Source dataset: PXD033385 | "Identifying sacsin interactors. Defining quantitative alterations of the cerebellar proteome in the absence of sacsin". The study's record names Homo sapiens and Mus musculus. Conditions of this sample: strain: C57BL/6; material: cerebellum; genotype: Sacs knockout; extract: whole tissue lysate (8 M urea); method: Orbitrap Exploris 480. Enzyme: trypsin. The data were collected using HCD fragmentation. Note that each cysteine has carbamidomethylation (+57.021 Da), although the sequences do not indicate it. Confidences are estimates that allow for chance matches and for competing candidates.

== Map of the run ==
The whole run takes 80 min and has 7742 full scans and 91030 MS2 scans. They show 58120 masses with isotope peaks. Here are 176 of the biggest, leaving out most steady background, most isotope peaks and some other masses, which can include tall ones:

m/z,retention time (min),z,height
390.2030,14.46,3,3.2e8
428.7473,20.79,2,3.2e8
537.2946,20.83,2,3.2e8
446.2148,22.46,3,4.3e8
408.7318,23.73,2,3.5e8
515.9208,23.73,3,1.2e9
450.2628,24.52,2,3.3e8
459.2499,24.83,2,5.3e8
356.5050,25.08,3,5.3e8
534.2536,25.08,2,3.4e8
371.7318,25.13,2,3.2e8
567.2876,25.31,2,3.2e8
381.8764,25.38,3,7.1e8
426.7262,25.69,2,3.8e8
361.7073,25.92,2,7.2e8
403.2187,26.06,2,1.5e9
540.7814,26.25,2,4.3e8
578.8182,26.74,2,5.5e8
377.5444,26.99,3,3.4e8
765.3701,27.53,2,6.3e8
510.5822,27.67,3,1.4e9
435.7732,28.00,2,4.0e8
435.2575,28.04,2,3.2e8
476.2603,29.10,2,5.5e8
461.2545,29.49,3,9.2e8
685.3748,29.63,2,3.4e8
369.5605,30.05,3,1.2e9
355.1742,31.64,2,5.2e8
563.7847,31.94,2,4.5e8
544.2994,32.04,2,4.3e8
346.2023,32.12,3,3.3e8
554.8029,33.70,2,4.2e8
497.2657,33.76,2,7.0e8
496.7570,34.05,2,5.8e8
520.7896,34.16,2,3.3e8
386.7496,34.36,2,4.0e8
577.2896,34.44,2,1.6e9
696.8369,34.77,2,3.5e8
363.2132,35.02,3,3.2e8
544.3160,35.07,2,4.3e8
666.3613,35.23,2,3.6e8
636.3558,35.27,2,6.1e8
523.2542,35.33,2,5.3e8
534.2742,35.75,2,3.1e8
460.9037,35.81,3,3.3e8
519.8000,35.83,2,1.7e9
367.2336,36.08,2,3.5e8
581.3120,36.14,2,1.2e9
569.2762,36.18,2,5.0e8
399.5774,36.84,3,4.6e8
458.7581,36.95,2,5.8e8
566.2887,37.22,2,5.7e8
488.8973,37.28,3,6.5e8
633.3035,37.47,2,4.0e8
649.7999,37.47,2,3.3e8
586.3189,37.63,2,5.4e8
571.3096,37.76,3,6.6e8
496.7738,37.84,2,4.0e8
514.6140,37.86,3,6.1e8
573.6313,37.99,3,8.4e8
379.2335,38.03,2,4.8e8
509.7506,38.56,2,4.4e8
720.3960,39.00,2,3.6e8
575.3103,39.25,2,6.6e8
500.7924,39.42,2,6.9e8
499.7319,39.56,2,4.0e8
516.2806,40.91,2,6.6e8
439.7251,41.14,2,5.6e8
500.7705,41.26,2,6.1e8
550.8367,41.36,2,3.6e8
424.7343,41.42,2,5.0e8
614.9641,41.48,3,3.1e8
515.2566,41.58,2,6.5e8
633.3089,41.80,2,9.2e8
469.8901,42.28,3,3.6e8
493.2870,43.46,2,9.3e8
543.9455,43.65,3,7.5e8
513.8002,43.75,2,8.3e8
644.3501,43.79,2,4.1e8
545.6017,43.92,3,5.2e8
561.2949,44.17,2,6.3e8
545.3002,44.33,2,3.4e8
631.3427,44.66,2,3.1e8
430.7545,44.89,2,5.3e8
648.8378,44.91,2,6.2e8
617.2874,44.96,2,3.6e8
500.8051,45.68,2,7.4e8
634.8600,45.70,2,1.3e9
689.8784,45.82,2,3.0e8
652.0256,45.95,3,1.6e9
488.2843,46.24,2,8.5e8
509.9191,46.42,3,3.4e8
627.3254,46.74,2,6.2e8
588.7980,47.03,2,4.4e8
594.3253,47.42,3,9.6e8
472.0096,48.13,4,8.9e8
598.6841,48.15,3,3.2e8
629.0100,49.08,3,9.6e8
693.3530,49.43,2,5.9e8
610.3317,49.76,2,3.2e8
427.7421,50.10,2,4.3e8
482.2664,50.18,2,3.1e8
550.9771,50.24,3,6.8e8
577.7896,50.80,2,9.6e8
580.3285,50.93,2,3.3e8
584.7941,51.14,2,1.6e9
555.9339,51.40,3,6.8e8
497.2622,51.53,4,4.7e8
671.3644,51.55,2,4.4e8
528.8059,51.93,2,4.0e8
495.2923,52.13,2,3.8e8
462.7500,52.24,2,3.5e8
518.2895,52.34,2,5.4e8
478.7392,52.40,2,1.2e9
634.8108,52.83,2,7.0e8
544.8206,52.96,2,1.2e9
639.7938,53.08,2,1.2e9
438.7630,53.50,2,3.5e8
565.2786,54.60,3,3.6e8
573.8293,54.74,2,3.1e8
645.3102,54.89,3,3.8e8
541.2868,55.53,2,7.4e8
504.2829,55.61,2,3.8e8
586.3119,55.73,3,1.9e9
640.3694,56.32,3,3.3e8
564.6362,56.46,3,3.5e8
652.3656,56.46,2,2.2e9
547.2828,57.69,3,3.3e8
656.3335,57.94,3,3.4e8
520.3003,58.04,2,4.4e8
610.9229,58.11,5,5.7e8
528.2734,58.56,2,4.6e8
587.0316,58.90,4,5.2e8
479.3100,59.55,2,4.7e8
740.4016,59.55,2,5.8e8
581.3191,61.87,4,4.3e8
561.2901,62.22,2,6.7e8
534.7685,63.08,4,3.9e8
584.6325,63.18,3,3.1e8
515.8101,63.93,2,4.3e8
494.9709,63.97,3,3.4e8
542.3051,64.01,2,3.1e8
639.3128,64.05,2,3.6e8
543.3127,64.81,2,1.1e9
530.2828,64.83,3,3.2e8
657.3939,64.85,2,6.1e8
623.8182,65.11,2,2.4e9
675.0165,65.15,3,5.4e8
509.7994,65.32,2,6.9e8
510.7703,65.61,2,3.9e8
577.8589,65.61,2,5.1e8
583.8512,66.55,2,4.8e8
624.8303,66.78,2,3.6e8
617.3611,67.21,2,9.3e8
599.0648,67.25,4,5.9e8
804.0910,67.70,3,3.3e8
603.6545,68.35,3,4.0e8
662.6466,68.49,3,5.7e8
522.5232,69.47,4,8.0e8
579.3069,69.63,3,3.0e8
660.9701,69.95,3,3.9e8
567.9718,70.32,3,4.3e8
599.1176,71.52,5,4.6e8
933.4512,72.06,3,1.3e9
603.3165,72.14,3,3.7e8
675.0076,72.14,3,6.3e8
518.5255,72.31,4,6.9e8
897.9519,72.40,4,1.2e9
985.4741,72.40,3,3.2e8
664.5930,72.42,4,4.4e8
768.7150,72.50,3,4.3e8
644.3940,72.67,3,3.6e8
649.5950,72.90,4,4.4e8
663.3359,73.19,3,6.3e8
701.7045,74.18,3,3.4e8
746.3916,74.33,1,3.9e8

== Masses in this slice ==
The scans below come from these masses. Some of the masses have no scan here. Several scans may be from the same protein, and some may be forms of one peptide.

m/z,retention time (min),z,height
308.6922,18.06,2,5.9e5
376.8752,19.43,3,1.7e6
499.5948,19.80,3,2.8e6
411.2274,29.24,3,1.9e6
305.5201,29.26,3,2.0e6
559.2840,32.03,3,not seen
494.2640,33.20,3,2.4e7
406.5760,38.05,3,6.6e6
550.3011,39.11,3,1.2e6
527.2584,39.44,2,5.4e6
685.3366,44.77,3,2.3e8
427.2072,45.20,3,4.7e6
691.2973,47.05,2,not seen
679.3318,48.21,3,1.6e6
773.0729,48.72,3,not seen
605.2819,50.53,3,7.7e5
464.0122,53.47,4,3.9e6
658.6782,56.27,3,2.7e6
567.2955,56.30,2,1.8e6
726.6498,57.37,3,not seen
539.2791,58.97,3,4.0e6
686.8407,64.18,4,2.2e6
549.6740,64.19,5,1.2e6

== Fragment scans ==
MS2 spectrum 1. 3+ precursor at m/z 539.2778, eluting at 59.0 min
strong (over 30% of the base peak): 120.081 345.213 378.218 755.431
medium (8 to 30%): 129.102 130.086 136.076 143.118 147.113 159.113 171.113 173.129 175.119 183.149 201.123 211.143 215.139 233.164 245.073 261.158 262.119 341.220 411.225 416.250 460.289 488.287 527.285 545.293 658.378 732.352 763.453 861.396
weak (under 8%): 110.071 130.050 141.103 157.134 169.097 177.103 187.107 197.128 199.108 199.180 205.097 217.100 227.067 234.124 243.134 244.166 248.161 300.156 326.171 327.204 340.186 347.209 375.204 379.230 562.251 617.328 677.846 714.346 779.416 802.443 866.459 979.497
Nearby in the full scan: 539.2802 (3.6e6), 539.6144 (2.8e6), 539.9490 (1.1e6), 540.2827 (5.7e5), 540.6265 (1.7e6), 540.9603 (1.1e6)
Suggested sequence: LGFGLEDEPLEAPTK
Certainty: very strong
Peak labels: [(147.113, "y1"), (248.161, "y2"), (345.213, "y3"), (416.250, "y4"), (545.293, "y5"), (658.378, "y6"), (755.431, "y7"), (378.218, "y7++"), (171.113, "b2"), (375.204, "b4"), (488.287, "b5"), (617.328, "b6"), (732.352, "b7"), (861.396, "b8"), (129.102, "y1-H2O"), (130.086, "y1-NH3"), (327.204, "y3-H2O"), (527.285, "y5-H2O"), (866.459, "y8-H2O"), (714.346, "b7-H2O"), (143.118, "a2"), (347.209, "a4"), (460.289, "a5"), (141.103, "internal AP-CO"), (169.097, "internal AP"), (177.103, "internal GF-CO"), (183.149, "internal PL-CO"), (199.108, "internal PT"), (205.097, "internal GF"), (211.143, "internal PL"), (215.139, "internal LE-CO"), (243.134, "internal LE"), (262.119, "internal GFG"), (300.156, "internal GLE"), (340.186, "internal EPL"), (411.225, "internal PLEA"), (120.081, "Imm-F")]

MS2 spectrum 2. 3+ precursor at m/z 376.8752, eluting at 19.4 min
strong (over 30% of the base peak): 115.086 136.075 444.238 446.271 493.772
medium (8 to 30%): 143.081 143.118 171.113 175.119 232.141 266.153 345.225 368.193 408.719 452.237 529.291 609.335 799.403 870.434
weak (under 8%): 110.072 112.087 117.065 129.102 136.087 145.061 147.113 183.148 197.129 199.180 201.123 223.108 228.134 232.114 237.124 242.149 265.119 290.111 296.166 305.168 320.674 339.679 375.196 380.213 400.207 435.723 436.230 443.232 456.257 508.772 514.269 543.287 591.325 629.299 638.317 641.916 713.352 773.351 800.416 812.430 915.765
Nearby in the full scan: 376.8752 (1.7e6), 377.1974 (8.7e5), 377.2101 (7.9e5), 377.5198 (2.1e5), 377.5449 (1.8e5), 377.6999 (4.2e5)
Suggested sequence: AAVAGLDRAER
Certainty: very strong
Peak labels: [(175.119, "y1"), (375.196, "y3"), (266.153, "y4++"), (380.213, "y6++"), (408.719, "y7++"), (444.238, "y8++"), (493.772, "y9++"), (529.291, "y10++"), (143.081, "b2"), (242.149, "b3"), (514.269, "y4-NH3"), (629.299, "y5-NH3"), (799.403, "y7-NH3"), (400.207, "y7-NH3++"), (870.434, "y8-NH3"), (435.723, "y8-NH3++"), (115.086, "a2"), (143.118, "internal AV-CO"), (171.113, "internal AV"), (228.134, "internal VAG"), (456.257, "internal LDRA"), (112.087, "Imm-R-NH3")]

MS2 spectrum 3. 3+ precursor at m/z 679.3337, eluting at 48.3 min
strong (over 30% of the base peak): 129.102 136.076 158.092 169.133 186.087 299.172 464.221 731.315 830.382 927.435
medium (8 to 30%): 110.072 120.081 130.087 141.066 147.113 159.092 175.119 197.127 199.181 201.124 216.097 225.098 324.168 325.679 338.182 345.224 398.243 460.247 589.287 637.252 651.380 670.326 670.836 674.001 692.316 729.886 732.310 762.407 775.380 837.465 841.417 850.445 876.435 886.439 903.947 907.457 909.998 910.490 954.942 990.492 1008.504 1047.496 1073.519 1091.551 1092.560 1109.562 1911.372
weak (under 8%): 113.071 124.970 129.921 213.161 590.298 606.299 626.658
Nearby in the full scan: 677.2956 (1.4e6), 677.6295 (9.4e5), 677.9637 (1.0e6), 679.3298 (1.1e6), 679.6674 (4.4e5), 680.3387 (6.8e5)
Suggested sequence: NALVSHLDGTTPVCE[Dehydrated]DIGR
Certainty: moderate
Close rivals: NALVSHLDGTTPVCED[Dehydrated]IGR, very weak
Localization is not certain.
Peak labels under the best match: [(175.119, "y1"), (345.224, "y3"), (460.247, "y4"), (731.315, "y6"), (830.382, "y7"), (927.435, "y8"), (464.221, "y8++"), (186.087, "b2"), (299.172, "b3"), (398.243, "b4"), (850.445, "b8"), (907.457, "b9"), (1008.504, "b10"), (1109.562, "b11"), (990.492, "b10-H2O"), (1091.551, "b11-H2O"), (158.092, "a2"), (169.133, "internal PV-CO"), (197.127, "internal PV"), (213.161, "internal LV"), (225.098, "internal SH"), (324.168, "internal VSH"), (338.182, "internal SHL"), (110.072, "Imm-H"), (1092.560, "b11-H2O M+1")]

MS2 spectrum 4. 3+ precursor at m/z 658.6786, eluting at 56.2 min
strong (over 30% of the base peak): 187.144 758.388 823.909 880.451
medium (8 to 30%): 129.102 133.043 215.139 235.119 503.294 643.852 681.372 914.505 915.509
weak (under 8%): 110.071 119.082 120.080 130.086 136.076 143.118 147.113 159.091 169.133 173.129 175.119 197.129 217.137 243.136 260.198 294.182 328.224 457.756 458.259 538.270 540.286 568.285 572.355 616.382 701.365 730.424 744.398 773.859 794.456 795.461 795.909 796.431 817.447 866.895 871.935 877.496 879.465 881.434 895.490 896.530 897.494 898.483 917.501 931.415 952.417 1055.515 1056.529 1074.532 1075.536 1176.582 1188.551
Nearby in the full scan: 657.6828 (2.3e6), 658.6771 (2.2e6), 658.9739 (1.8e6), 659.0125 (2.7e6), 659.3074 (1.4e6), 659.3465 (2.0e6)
Suggested sequence: TIIMNDCIIRGDLANVR
Certainty: very strong
Peak labels: [(175.119, "y1"), (572.355, "y5"), (744.398, "y7"), (643.852, "y11++"), (701.365, "y12++"), (823.909, "y14++"), (880.451, "y15++"), (215.139, "b2"), (328.224, "b3"), (1074.532, "b9"), (758.388, "b13++"), (871.935, "y15-NH3++"), (197.129, "b2-H2O"), (1056.529, "b9-H2O"), (187.144, "a2"), (133.043, "Imm-C(cam)")]

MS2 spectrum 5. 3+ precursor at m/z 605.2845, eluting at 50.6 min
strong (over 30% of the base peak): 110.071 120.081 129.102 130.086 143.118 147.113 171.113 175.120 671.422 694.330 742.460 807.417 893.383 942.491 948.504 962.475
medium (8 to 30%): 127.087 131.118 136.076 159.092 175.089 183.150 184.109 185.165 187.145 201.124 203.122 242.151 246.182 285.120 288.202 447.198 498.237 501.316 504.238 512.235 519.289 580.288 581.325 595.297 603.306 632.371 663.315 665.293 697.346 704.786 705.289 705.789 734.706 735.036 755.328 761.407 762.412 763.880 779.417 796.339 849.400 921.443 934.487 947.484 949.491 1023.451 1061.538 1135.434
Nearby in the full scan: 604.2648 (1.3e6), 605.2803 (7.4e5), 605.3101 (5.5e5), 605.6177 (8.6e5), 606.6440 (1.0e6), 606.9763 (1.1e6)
Suggested sequence: RFFENLNPMGNSMEK
Certainty: very strong
Peak labels: [(147.113, "y1"), (665.293, "y6"), (796.339, "y7"), (893.383, "y8"), (447.198, "y8++"), (580.288, "b4"), (694.330, "b5"), (807.417, "b6"), (129.102, "y1-H2O"), (130.086, "y1-NH3"), (779.417, "a6"), (120.081, "Imm-F")]

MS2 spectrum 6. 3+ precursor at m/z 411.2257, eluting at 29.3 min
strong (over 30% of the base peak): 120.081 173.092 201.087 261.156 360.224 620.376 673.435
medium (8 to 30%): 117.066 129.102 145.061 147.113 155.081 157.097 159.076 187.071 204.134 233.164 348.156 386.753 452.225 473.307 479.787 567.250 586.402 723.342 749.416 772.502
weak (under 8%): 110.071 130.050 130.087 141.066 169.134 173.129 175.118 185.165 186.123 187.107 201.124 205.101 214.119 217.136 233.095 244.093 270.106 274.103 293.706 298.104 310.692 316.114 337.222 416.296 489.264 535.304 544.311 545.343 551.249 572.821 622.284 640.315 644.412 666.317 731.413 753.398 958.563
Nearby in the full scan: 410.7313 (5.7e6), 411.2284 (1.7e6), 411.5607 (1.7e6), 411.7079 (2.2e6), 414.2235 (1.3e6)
Suggested sequence: SGEGEVSGLLRK
Certainty: very strong
Peak labels: [(147.113, "y1"), (416.296, "y3"), (586.402, "y5"), (293.706, "y5++"), (673.435, "y6"), (337.222, "y6++"), (772.502, "y7"), (386.753, "y7++"), (958.563, "y9"), (479.787, "y9++"), (544.311, "y10++"), (572.821, "y11++"), (145.061, "b2"), (274.103, "b3"), (129.102, "y1-H2O"), (130.087, "y1-NH3"), (535.304, "y10-H2O++"), (117.066, "a2"), (244.093, "internal GEG"), (298.104, "internal EGE-H2O"), (316.114, "internal EGE")]

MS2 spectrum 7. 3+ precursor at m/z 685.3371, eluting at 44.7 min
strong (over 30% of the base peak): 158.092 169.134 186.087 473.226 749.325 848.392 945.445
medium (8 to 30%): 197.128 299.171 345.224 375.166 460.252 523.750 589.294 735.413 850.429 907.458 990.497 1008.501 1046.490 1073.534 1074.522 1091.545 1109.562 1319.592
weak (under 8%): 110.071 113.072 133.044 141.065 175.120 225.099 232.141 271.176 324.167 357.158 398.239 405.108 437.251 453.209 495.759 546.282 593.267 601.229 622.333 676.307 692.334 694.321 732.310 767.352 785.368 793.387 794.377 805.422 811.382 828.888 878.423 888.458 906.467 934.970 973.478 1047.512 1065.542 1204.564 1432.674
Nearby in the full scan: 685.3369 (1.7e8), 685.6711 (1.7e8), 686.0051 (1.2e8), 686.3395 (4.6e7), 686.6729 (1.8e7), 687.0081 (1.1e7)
Suggested sequence: NALVSHLDGTTPVCEDIGR
Certainty: very strong
Peak labels: [(175.120, "y1"), (232.141, "y2"), (345.224, "y3"), (460.252, "y4"), (589.294, "y5"), (749.325, "y6"), (375.166, "y6++"), (848.392, "y7"), (945.445, "y8"), (473.226, "y8++"), (1046.490, "y9"), (523.750, "y9++"), (1204.564, "y11"), (1319.592, "y12"), (1432.674, "y13"), (785.368, "y14++"), (828.888, "y15++"), (878.423, "y16++"), (934.970, "y17++"), (186.087, "b2"), (299.171, "b3"), (398.239, "b4"), (622.333, "b6"), (735.413, "b7"), (907.458, "b9"), (1008.501, "b10"), (1109.562, "b11"), (990.497, "b10-H2O"), (495.759, "b10-H2O++"), (1091.545, "b11-H2O"), (546.282, "b11-H2O++"), (158.092, "a2"), (271.176, "a3"), (169.134, "internal PV-CO"), (197.128, "internal PV"), (225.099, "internal SH"), (324.167, "internal VSH"), (357.158, "internal PVC"), (405.108, "internal CED"), (437.251, "internal LVSH"), (453.209, "internal SHLD"), (601.229, "internal PVCED"), (110.071, "Imm-H"), (133.044, "Imm-C(cam)")]

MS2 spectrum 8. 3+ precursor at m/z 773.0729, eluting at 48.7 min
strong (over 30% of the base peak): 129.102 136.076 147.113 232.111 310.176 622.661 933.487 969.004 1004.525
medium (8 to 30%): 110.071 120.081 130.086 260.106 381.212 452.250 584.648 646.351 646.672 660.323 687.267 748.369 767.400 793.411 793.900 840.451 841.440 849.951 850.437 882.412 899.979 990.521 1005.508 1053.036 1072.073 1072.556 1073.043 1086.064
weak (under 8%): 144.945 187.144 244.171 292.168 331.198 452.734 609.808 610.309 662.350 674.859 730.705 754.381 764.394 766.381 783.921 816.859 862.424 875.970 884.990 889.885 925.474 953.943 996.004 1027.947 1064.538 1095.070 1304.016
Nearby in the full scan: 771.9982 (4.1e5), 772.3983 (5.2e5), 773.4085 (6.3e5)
Suggested sequence: GRELYERPPHLFAIADAAYK
Certainty: very strong
Peak labels: [(147.113, "y1"), (310.176, "y2"), (381.212, "y3"), (452.250, "y4"), (849.951, "y15++"), (748.369, "b6"), (452.734, "b7++"), (674.859, "b11++"), (783.921, "b13++"), (840.451, "b14++"), (875.970, "b15++"), (933.487, "b16++"), (969.004, "b17++"), (1004.525, "b18++"), (1086.064, "b19++"), (129.102, "y1-H2O"), (130.086, "y1-NH3"), (292.168, "y2-H2O"), (841.440, "y15-NH3++"), (609.808, "b10-NH3++"), (996.004, "b18-NH3++"), (767.400, "p-NH3+++"), (110.071, "Imm-H"), (120.081, "Imm-F"), (136.076, "Imm-Y"), (610.309, "b10-NH3++ M+1")]

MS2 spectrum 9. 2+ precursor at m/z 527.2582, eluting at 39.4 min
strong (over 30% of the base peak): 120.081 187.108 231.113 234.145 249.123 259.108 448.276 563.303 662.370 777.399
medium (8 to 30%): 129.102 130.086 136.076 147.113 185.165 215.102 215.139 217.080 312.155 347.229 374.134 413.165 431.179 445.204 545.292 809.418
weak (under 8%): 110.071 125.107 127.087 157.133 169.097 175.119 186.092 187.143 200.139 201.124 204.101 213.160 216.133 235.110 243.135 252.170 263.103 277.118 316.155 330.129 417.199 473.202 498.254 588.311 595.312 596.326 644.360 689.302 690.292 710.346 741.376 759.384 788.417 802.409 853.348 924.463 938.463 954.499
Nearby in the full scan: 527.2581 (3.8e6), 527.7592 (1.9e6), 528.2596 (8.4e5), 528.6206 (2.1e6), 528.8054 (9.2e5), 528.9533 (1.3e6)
Suggested sequence: EFDVDTLSK
Certainty: very strong
Peak labels: [(147.113, "y1"), (234.145, "y2"), (347.229, "y3"), (448.276, "y4"), (563.303, "y5"), (662.370, "y6"), (777.399, "y7"), (924.463, "y8"), (277.118, "b2"), (129.102, "y1-H2O"), (130.086, "y1-NH3"), (216.133, "y2-H2O"), (545.292, "y5-H2O"), (644.360, "y6-H2O"), (759.384, "y7-H2O"), (259.108, "b2-H2O"), (374.134, "b3-H2O"), (473.202, "b4-H2O"), (249.123, "a2"), (187.108, "internal DV-CO"), (187.143, "internal TL-CO"), (201.124, "internal LS"), (215.102, "internal DV"), (215.139, "internal TL"), (217.080, "internal DT"), (235.110, "internal FD-CO"), (263.103, "internal FD"), (330.129, "internal DVD"), (417.199, "internal DTLS"), (431.179, "internal DVDT"), (120.081, "Imm-F")]

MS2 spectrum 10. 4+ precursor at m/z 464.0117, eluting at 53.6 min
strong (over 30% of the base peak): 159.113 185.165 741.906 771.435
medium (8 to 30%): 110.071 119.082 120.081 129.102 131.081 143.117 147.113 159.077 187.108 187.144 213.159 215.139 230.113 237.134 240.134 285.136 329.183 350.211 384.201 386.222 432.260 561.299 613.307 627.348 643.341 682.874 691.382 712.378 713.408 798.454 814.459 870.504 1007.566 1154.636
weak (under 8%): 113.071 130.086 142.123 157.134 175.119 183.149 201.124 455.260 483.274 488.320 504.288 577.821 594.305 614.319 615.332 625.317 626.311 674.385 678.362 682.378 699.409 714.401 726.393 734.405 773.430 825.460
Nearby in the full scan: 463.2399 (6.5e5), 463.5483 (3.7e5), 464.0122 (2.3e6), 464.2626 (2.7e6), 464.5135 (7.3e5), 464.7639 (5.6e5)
Suggested sequence: ASVITQVFHVPLEERK
Certainty: very strong
Peak labels: [(147.113, "y1"), (432.260, "y3"), (561.299, "y4"), (674.385, "y5"), (771.435, "y6"), (386.222, "y6++"), (870.504, "y7"), (1007.566, "y8"), (504.288, "y8++"), (1154.636, "y9"), (577.821, "y9++"), (627.348, "y10++"), (691.382, "y11++"), (741.906, "y12++"), (798.454, "y13++"), (159.077, "b2"), (699.409, "b7"), (129.102, "y1-H2O"), (130.086, "y1-NH3"), (329.183, "y5-NH3++"), (682.874, "y11-NH3++"), (240.134, "b3-H2O"), (682.378, "b7-NH3"), (131.081, "a2"), (159.113, "internal SV-CO"), (185.165, "internal VI-CO"), (187.108, "internal SV"), (187.144, "internal IT-CO"), (213.159, "internal VI"), (215.139, "internal IT"), (230.113, "internal TQ"), (237.134, "internal HV"), (285.136, "internal FH"), (384.201, "internal VFH"), (483.274, "internal VFHV"), (110.071, "Imm-H"), (120.081, "Imm-F")]

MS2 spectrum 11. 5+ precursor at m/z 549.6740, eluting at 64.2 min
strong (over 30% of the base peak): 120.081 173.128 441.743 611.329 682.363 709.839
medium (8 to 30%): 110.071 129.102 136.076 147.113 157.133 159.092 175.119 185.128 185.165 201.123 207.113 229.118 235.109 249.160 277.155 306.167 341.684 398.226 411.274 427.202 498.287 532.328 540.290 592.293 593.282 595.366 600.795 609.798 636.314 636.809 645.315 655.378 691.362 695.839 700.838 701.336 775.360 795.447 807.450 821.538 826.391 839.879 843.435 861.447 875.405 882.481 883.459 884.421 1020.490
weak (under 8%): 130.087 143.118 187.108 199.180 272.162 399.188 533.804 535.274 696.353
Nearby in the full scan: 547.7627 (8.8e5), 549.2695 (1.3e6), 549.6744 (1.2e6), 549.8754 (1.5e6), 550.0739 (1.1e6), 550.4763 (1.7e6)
Suggested sequence: YRLSFTDHPTAEMEAISLAALHDR
Certainty: very strong
Peak labels: [(175.119, "y1"), (427.202, "y3"), (540.290, "y4"), (611.329, "y5"), (306.167, "y5++"), (682.363, "y6"), (341.684, "y6++"), (795.447, "y7"), (398.226, "y7++"), (882.481, "y8"), (441.743, "y8++"), (498.287, "y9++"), (533.804, "y10++"), (1020.490, "b8"), (609.798, "b10++"), (645.315, "b11++"), (709.839, "b12++"), (775.360, "b13++"), (839.879, "b14++"), (875.405, "b15++"), (600.795, "b10-H2O++"), (636.314, "b11-H2O++"), (636.809, "b11-NH3++"), (700.838, "b12-H2O++"), (157.133, "internal AI-CO"), (173.128, "internal LS-CO"), (185.128, "internal AI"), (201.123, "internal LS"), (207.113, "internal SF-CO"), (235.109, "internal SF"), (272.162, "internal AIS"), (399.188, "internal PTAE"), (110.071, "Imm-H"), (120.081, "Imm-F"), (136.076, "Imm-Y"), (701.336, "b12-H2O++ M+1")]

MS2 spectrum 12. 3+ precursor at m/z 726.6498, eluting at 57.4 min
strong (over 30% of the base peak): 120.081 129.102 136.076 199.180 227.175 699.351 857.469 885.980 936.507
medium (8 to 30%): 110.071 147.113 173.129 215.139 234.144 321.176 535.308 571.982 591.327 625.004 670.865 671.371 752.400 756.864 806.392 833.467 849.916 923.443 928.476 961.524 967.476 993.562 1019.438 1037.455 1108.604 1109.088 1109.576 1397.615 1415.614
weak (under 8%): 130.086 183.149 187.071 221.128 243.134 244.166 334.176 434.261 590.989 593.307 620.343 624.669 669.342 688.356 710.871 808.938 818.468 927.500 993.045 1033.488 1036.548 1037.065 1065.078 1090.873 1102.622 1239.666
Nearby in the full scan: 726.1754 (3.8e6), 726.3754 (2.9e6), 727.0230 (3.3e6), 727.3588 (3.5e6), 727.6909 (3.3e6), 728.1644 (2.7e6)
Suggested sequence: no confident match
Several fragments fit a peptide of similar m/z: LLEGEETRFSTFSGSITGPLYTHRQPSVTISSK [z=5] - y1 147.113, b2 227.175, y2 234.144, y3 321.176, y4 434.261, y5 535.308, b8 928.476, y10 1102.622

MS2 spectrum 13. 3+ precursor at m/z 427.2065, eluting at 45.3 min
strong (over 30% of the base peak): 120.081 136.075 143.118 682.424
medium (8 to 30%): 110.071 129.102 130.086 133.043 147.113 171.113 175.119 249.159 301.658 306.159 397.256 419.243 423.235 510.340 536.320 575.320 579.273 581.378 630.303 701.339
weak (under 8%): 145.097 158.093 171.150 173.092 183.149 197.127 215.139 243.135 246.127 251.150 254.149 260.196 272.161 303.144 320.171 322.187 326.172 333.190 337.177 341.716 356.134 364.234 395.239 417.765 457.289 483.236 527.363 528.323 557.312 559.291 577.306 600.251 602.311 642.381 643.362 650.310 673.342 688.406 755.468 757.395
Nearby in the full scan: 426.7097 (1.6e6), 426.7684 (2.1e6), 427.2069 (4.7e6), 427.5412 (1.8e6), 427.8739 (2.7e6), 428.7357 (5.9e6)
Suggested sequence: YRYFACLMR
Certainty: very strong
Peak labels: [(175.119, "y1"), (306.159, "y2"), (419.243, "y3"), (579.273, "y4"), (650.310, "y5"), (320.171, "b2"), (483.236, "b3"), (630.303, "b4"), (701.339, "b5"), (158.093, "y1-NH3"), (303.144, "b2-NH3"), (602.311, "a4"), (673.342, "a5"), (120.081, "Imm-F"), (133.043, "Imm-C(cam)"), (136.075, "Imm-Y")]

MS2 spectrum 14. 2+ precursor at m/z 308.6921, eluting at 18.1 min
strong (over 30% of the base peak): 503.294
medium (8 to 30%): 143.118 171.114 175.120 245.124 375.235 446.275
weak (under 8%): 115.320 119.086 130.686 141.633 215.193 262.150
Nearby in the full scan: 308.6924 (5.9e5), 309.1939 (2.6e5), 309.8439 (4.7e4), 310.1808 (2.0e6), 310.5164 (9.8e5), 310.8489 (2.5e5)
Suggested sequence: no reliable match

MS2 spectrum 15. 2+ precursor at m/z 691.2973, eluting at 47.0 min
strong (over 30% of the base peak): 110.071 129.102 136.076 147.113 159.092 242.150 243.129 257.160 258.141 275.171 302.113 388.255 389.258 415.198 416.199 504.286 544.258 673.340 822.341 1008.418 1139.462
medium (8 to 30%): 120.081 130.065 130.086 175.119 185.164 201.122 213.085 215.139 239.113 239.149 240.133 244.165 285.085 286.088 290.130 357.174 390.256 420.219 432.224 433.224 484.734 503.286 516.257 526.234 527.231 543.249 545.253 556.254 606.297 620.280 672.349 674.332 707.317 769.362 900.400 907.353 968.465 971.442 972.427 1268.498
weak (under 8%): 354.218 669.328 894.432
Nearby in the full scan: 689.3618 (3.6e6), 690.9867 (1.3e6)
Suggested sequence: IEMWDSMQEGR
Certainty: very strong
Peak labels: [(175.119, "y1"), (620.280, "y5"), (707.317, "y6"), (822.341, "y7"), (1008.418, "y8"), (1139.462, "y9"), (1268.498, "y10"), (243.129, "b2"), (215.139, "a2"), (159.092, "Imm-W")]

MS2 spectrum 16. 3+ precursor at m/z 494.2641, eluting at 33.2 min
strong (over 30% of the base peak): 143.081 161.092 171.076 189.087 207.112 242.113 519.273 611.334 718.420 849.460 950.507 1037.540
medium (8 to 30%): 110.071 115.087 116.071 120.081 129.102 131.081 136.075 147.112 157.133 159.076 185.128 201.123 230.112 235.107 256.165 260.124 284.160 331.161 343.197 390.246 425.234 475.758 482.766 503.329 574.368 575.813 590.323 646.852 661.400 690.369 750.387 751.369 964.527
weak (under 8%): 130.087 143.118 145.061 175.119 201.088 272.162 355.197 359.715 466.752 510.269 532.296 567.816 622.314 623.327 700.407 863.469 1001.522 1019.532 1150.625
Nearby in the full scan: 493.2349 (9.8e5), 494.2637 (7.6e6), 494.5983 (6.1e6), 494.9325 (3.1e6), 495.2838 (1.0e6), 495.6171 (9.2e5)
Suggested sequence: TSAALSTMGSAISRK
Certainty: very strong
Peak labels: [(147.112, "y1"), (390.246, "y3"), (503.329, "y4"), (574.368, "y5"), (661.400, "y6"), (718.420, "y7"), (359.715, "y7++"), (849.460, "y8"), (425.234, "y8++"), (950.507, "y9"), (475.758, "y9++"), (1037.540, "y10"), (519.273, "y10++"), (1150.625, "y11"), (575.813, "y11++"), (611.334, "y12++"), (646.852, "y13++"), (690.369, "y14++"), (189.087, "b2"), (260.124, "b3"), (331.161, "b4"), (129.102, "y1-H2O"), (130.087, "y1-NH3"), (700.407, "y7-H2O"), (466.752, "y9-H2O++"), (1019.532, "y10-H2O"), (510.269, "y10-H2O++"), (171.076, "b2-H2O"), (242.113, "b3-H2O"), (161.092, "a2"), (115.087, "internal AA-CO"), (131.081, "internal SA-CO"), (143.081, "internal AA"), (145.061, "internal GS"), (157.133, "internal AL-CO"), (159.076, "internal SA"), (185.128, "internal AL"), (201.123, "internal LS"), (230.112, "internal SAA"), (256.165, "internal AAL"), (272.162, "internal ALS"), (343.197, "internal SAAL")]

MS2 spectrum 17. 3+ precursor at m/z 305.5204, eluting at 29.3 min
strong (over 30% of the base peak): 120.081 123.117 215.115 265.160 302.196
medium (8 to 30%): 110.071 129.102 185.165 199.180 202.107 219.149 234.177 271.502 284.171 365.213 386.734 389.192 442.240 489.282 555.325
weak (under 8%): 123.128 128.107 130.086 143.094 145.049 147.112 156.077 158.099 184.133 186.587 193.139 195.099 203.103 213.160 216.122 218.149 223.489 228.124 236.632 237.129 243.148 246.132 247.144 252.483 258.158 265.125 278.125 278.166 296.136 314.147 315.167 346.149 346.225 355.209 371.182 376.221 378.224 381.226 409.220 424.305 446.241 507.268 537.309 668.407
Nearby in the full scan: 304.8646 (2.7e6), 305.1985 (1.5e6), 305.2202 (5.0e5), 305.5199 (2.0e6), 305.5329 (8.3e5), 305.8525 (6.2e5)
Suggested sequence: FVILSAHK
Certainty: very strong
Peak labels: [(147.112, "y1"), (284.171, "y2"), (355.209, "y3"), (442.240, "y4"), (555.325, "y5"), (278.166, "y5++"), (668.407, "y6"), (247.144, "b2"), (129.102, "y1-H2O"), (130.086, "y1-NH3"), (537.309, "y5-H2O"), (219.149, "a2"), (278.125, "internal SAH-H2O"), (296.136, "internal SAH"), (409.220, "internal LSAH"), (110.071, "Imm-H"), (120.081, "Imm-F")]

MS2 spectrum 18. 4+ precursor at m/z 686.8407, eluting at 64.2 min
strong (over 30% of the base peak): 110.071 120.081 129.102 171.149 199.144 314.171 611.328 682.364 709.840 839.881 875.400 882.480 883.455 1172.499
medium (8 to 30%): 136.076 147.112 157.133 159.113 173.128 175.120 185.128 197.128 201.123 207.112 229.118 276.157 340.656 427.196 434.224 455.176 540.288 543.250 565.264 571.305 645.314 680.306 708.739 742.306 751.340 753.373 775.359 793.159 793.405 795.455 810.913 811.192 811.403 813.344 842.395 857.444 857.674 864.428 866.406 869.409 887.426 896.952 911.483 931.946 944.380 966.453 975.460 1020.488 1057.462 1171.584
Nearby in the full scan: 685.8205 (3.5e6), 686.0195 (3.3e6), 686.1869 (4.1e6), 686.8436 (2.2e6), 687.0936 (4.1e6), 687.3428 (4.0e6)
The same neutral mass as scan 11, at another charge and at about the same time. Shared peaks include scan 11's b14++, b15++, y1, y4, y5, y6, y7 and y8.
Suggested sequence: YRLSFTDHPTAEMEAISLAALHDR
Certainty: very strong
Peak labels: [(175.120, "y1"), (540.288, "y4"), (611.328, "y5"), (682.364, "y6"), (795.455, "y7"), (882.480, "y8"), (1020.488, "b8"), (645.314, "b11++"), (709.840, "b12++"), (775.359, "b13++"), (839.881, "b14++"), (875.400, "b15++"), (931.946, "b16++"), (975.460, "b17++"), (866.406, "b7-NH3"), (966.453, "b17-H2O++"), (157.133, "internal AI-CO"), (173.128, "internal LS-CO"), (185.128, "internal AI"), (201.123, "internal LS"), (314.171, "internal EAI"), (110.071, "Imm-H"), (120.081, "Imm-F"), (136.076, "Imm-Y")]

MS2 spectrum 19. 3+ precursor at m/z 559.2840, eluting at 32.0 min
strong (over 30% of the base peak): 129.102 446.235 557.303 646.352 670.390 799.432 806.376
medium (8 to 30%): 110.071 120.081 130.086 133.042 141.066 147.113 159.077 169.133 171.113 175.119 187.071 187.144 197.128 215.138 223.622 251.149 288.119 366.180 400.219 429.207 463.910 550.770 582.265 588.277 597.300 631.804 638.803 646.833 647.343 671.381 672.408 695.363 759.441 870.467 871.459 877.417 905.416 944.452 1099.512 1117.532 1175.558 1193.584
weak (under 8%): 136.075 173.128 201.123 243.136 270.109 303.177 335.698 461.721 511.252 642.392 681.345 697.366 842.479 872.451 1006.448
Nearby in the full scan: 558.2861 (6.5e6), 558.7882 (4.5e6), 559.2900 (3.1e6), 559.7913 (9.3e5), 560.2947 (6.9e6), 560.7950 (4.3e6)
Suggested sequence: RVETALEACSLPSSR
Certainty: very strong
Peak labels: [(175.119, "y1"), (446.235, "y4"), (223.622, "y4++"), (646.352, "y6"), (806.376, "y7"), (877.417, "y8"), (557.303, "b5"), (670.390, "b6"), (335.698, "b6++"), (799.432, "b7"), (400.219, "b7++"), (870.467, "b8"), (1117.532, "b10"), (429.207, "y4-NH3"), (120.081, "b2-NH3++"), (1099.512, "b10-H2O"), (642.392, "a6"), (173.128, "internal SL-CO"), (201.123, "internal SL"), (215.138, "internal LE-CO"), (243.136, "internal LE"), (133.042, "Imm-C(cam)")]

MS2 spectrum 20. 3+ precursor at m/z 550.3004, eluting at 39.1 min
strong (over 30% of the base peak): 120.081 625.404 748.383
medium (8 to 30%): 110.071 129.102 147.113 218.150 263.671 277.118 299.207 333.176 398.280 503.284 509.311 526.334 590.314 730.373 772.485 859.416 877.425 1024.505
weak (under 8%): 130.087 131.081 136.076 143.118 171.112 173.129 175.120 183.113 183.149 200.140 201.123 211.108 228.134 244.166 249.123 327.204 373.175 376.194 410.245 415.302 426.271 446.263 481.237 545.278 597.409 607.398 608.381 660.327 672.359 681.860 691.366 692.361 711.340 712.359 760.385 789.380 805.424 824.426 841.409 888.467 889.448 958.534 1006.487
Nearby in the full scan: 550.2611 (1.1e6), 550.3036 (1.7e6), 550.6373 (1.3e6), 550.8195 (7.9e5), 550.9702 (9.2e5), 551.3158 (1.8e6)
Suggested sequence: KAVVQVFEGTSGIDAK
Certainty: very strong
Peak labels: [(147.113, "y1"), (218.150, "y2"), (333.176, "y3"), (446.263, "y4"), (503.284, "y5"), (590.314, "y6"), (691.366, "y7"), (748.383, "y8"), (877.425, "y9"), (1024.505, "y10"), (200.140, "b2"), (299.207, "b3"), (398.280, "b4"), (526.334, "b5"), (263.671, "b5++"), (625.404, "b6"), (958.534, "b9"), (129.102, "y1-H2O"), (130.087, "y1-NH3"), (201.123, "y2-NH3"), (730.373, "y8-H2O"), (859.416, "y9-H2O"), (1006.487, "y10-H2O"), (183.113, "b2-NH3"), (509.311, "b5-NH3"), (607.398, "b6-H2O"), (608.381, "b6-NH3"), (597.409, "a6"), (143.118, "internal AV-CO"), (171.112, "internal AV"), (228.134, "internal VQ"), (249.123, "internal FE-CO"), (277.118, "internal FE"), (327.204, "internal VVQ"), (373.175, "internal SGID"), (426.271, "internal VVQV"), (120.081, "Imm-F")]

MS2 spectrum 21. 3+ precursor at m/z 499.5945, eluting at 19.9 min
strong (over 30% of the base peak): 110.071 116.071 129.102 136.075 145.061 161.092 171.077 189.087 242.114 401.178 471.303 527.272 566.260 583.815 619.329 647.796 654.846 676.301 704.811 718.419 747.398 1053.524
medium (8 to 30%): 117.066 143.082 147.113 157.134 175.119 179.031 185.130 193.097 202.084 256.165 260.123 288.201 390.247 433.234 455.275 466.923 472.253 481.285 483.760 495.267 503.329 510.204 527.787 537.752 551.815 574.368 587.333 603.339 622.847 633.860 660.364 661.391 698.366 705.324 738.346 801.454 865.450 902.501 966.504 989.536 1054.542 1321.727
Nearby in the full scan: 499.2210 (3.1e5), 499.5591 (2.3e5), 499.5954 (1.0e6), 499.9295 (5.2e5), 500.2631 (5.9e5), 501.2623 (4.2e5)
Against scan 16, this peptide measures about 15.99 Da heavier. The peaks in common include that scan's b2, b3, y1, y3, y4, y5, y6 and y7. Moved by the same mass, divided by the ion's charge: that scan's y8 to 865.450, y8++ to 433.234, y9 to 966.504, y9++ to 483.760, y10 to 1053.524.
Suggested sequence: TSAALSTM[Oxidation]GSAISRK
Certainty: very strong
Peak labels: [(147.113, "y1"), (390.247, "y3"), (503.329, "y4"), (574.368, "y5"), (661.391, "y6"), (718.419, "y7"), (865.450, "y8"), (433.234, "y8++"), (966.504, "y9"), (483.760, "y9++"), (1053.524, "y10"), (527.272, "y10++"), (583.815, "y11++"), (619.329, "y12++"), (654.846, "y13++"), (698.366, "y14++"), (189.087, "b2"), (260.123, "b3"), (129.102, "y1-H2O"), (801.454, "y8-CH4SO"), (902.501, "y9-CH4SO"), (989.536, "y10-CH4SO"), (551.815, "y11-CH4SO++"), (587.333, "y12-CH4SO++"), (622.847, "y13-CH4SO++"), (171.077, "b2-H2O"), (242.114, "b3-H2O"), (161.092, "a2"), (256.165, "internal AAL")]

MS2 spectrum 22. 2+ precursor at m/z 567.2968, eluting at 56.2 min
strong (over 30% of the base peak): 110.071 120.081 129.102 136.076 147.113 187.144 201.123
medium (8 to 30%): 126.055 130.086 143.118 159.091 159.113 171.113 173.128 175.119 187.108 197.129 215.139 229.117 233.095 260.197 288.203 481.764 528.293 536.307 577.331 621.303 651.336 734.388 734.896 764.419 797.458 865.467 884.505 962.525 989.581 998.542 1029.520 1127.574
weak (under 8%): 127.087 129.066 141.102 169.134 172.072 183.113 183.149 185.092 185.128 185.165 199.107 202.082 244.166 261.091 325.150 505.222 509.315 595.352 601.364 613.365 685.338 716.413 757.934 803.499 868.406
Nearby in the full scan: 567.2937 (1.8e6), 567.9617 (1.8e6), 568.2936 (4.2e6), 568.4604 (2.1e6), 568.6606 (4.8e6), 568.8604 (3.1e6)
Suggested sequence: NGPTLDEFLK
Certainty: very strong
Peak labels: [(147.113, "y1"), (260.197, "y2"), (536.307, "y4"), (651.336, "y5"), (764.419, "y6"), (865.467, "y7"), (962.525, "y8"), (481.764, "y8++"), (172.072, "b2"), (129.102, "y1-H2O"), (130.086, "y1-NH3"), (120.081, "Imm-F")]

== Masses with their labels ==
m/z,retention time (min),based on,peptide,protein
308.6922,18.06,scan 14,no label,-
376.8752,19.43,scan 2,AAVAGLDRAER,Gart
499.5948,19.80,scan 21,TSAALSTM[Oxidation]GSAISRK,Tpd52l2
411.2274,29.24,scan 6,SGEGEVSGLLRK,Trim28
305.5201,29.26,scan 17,FVILSAHK,Bcar1 (or a close relative)
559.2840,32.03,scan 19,RVETALEACSLPSSR,Plcb1
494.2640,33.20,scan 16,TSAALSTMGSAISRK,Tpd52l2
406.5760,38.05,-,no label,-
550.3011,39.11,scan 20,KAVVQVFEGTSGIDAK,Atp6v1b2
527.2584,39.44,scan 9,EFDVDTLSK,Cttnbp2
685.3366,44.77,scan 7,NALVSHLDGTTPVCEDIGR,Uqcrc1
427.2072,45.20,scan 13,YRYFACLMR,Ndufb9
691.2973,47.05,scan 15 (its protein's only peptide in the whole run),IEMWDSMQEGR,Selenos (rests on one peptide)
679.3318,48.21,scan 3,NALVSHLDGTTPVCE[Dehydrated]DIGR (site uncertain),Uqcrc1
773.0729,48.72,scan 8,GRELYERPPHLFAIADAAYK,Myo1d
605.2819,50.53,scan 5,RFFENLNPMGNSMEK,Sos1
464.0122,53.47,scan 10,ASVITQVFHVPLEERK,Hdlbp
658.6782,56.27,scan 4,TIIMNDCIIRGDLANVR,Dctn5
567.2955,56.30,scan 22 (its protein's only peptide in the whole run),NGPTLDEFLK,Khnyn (rests on one peptide)
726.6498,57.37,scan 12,no label,-
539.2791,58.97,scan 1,LGFGLEDEPLEAPTK,Erlin2
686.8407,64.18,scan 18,YRLSFTDHPTAEMEAISLAALHDR,Pfas
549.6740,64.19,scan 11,YRLSFTDHPTAEMEAISLAALHDR,Pfas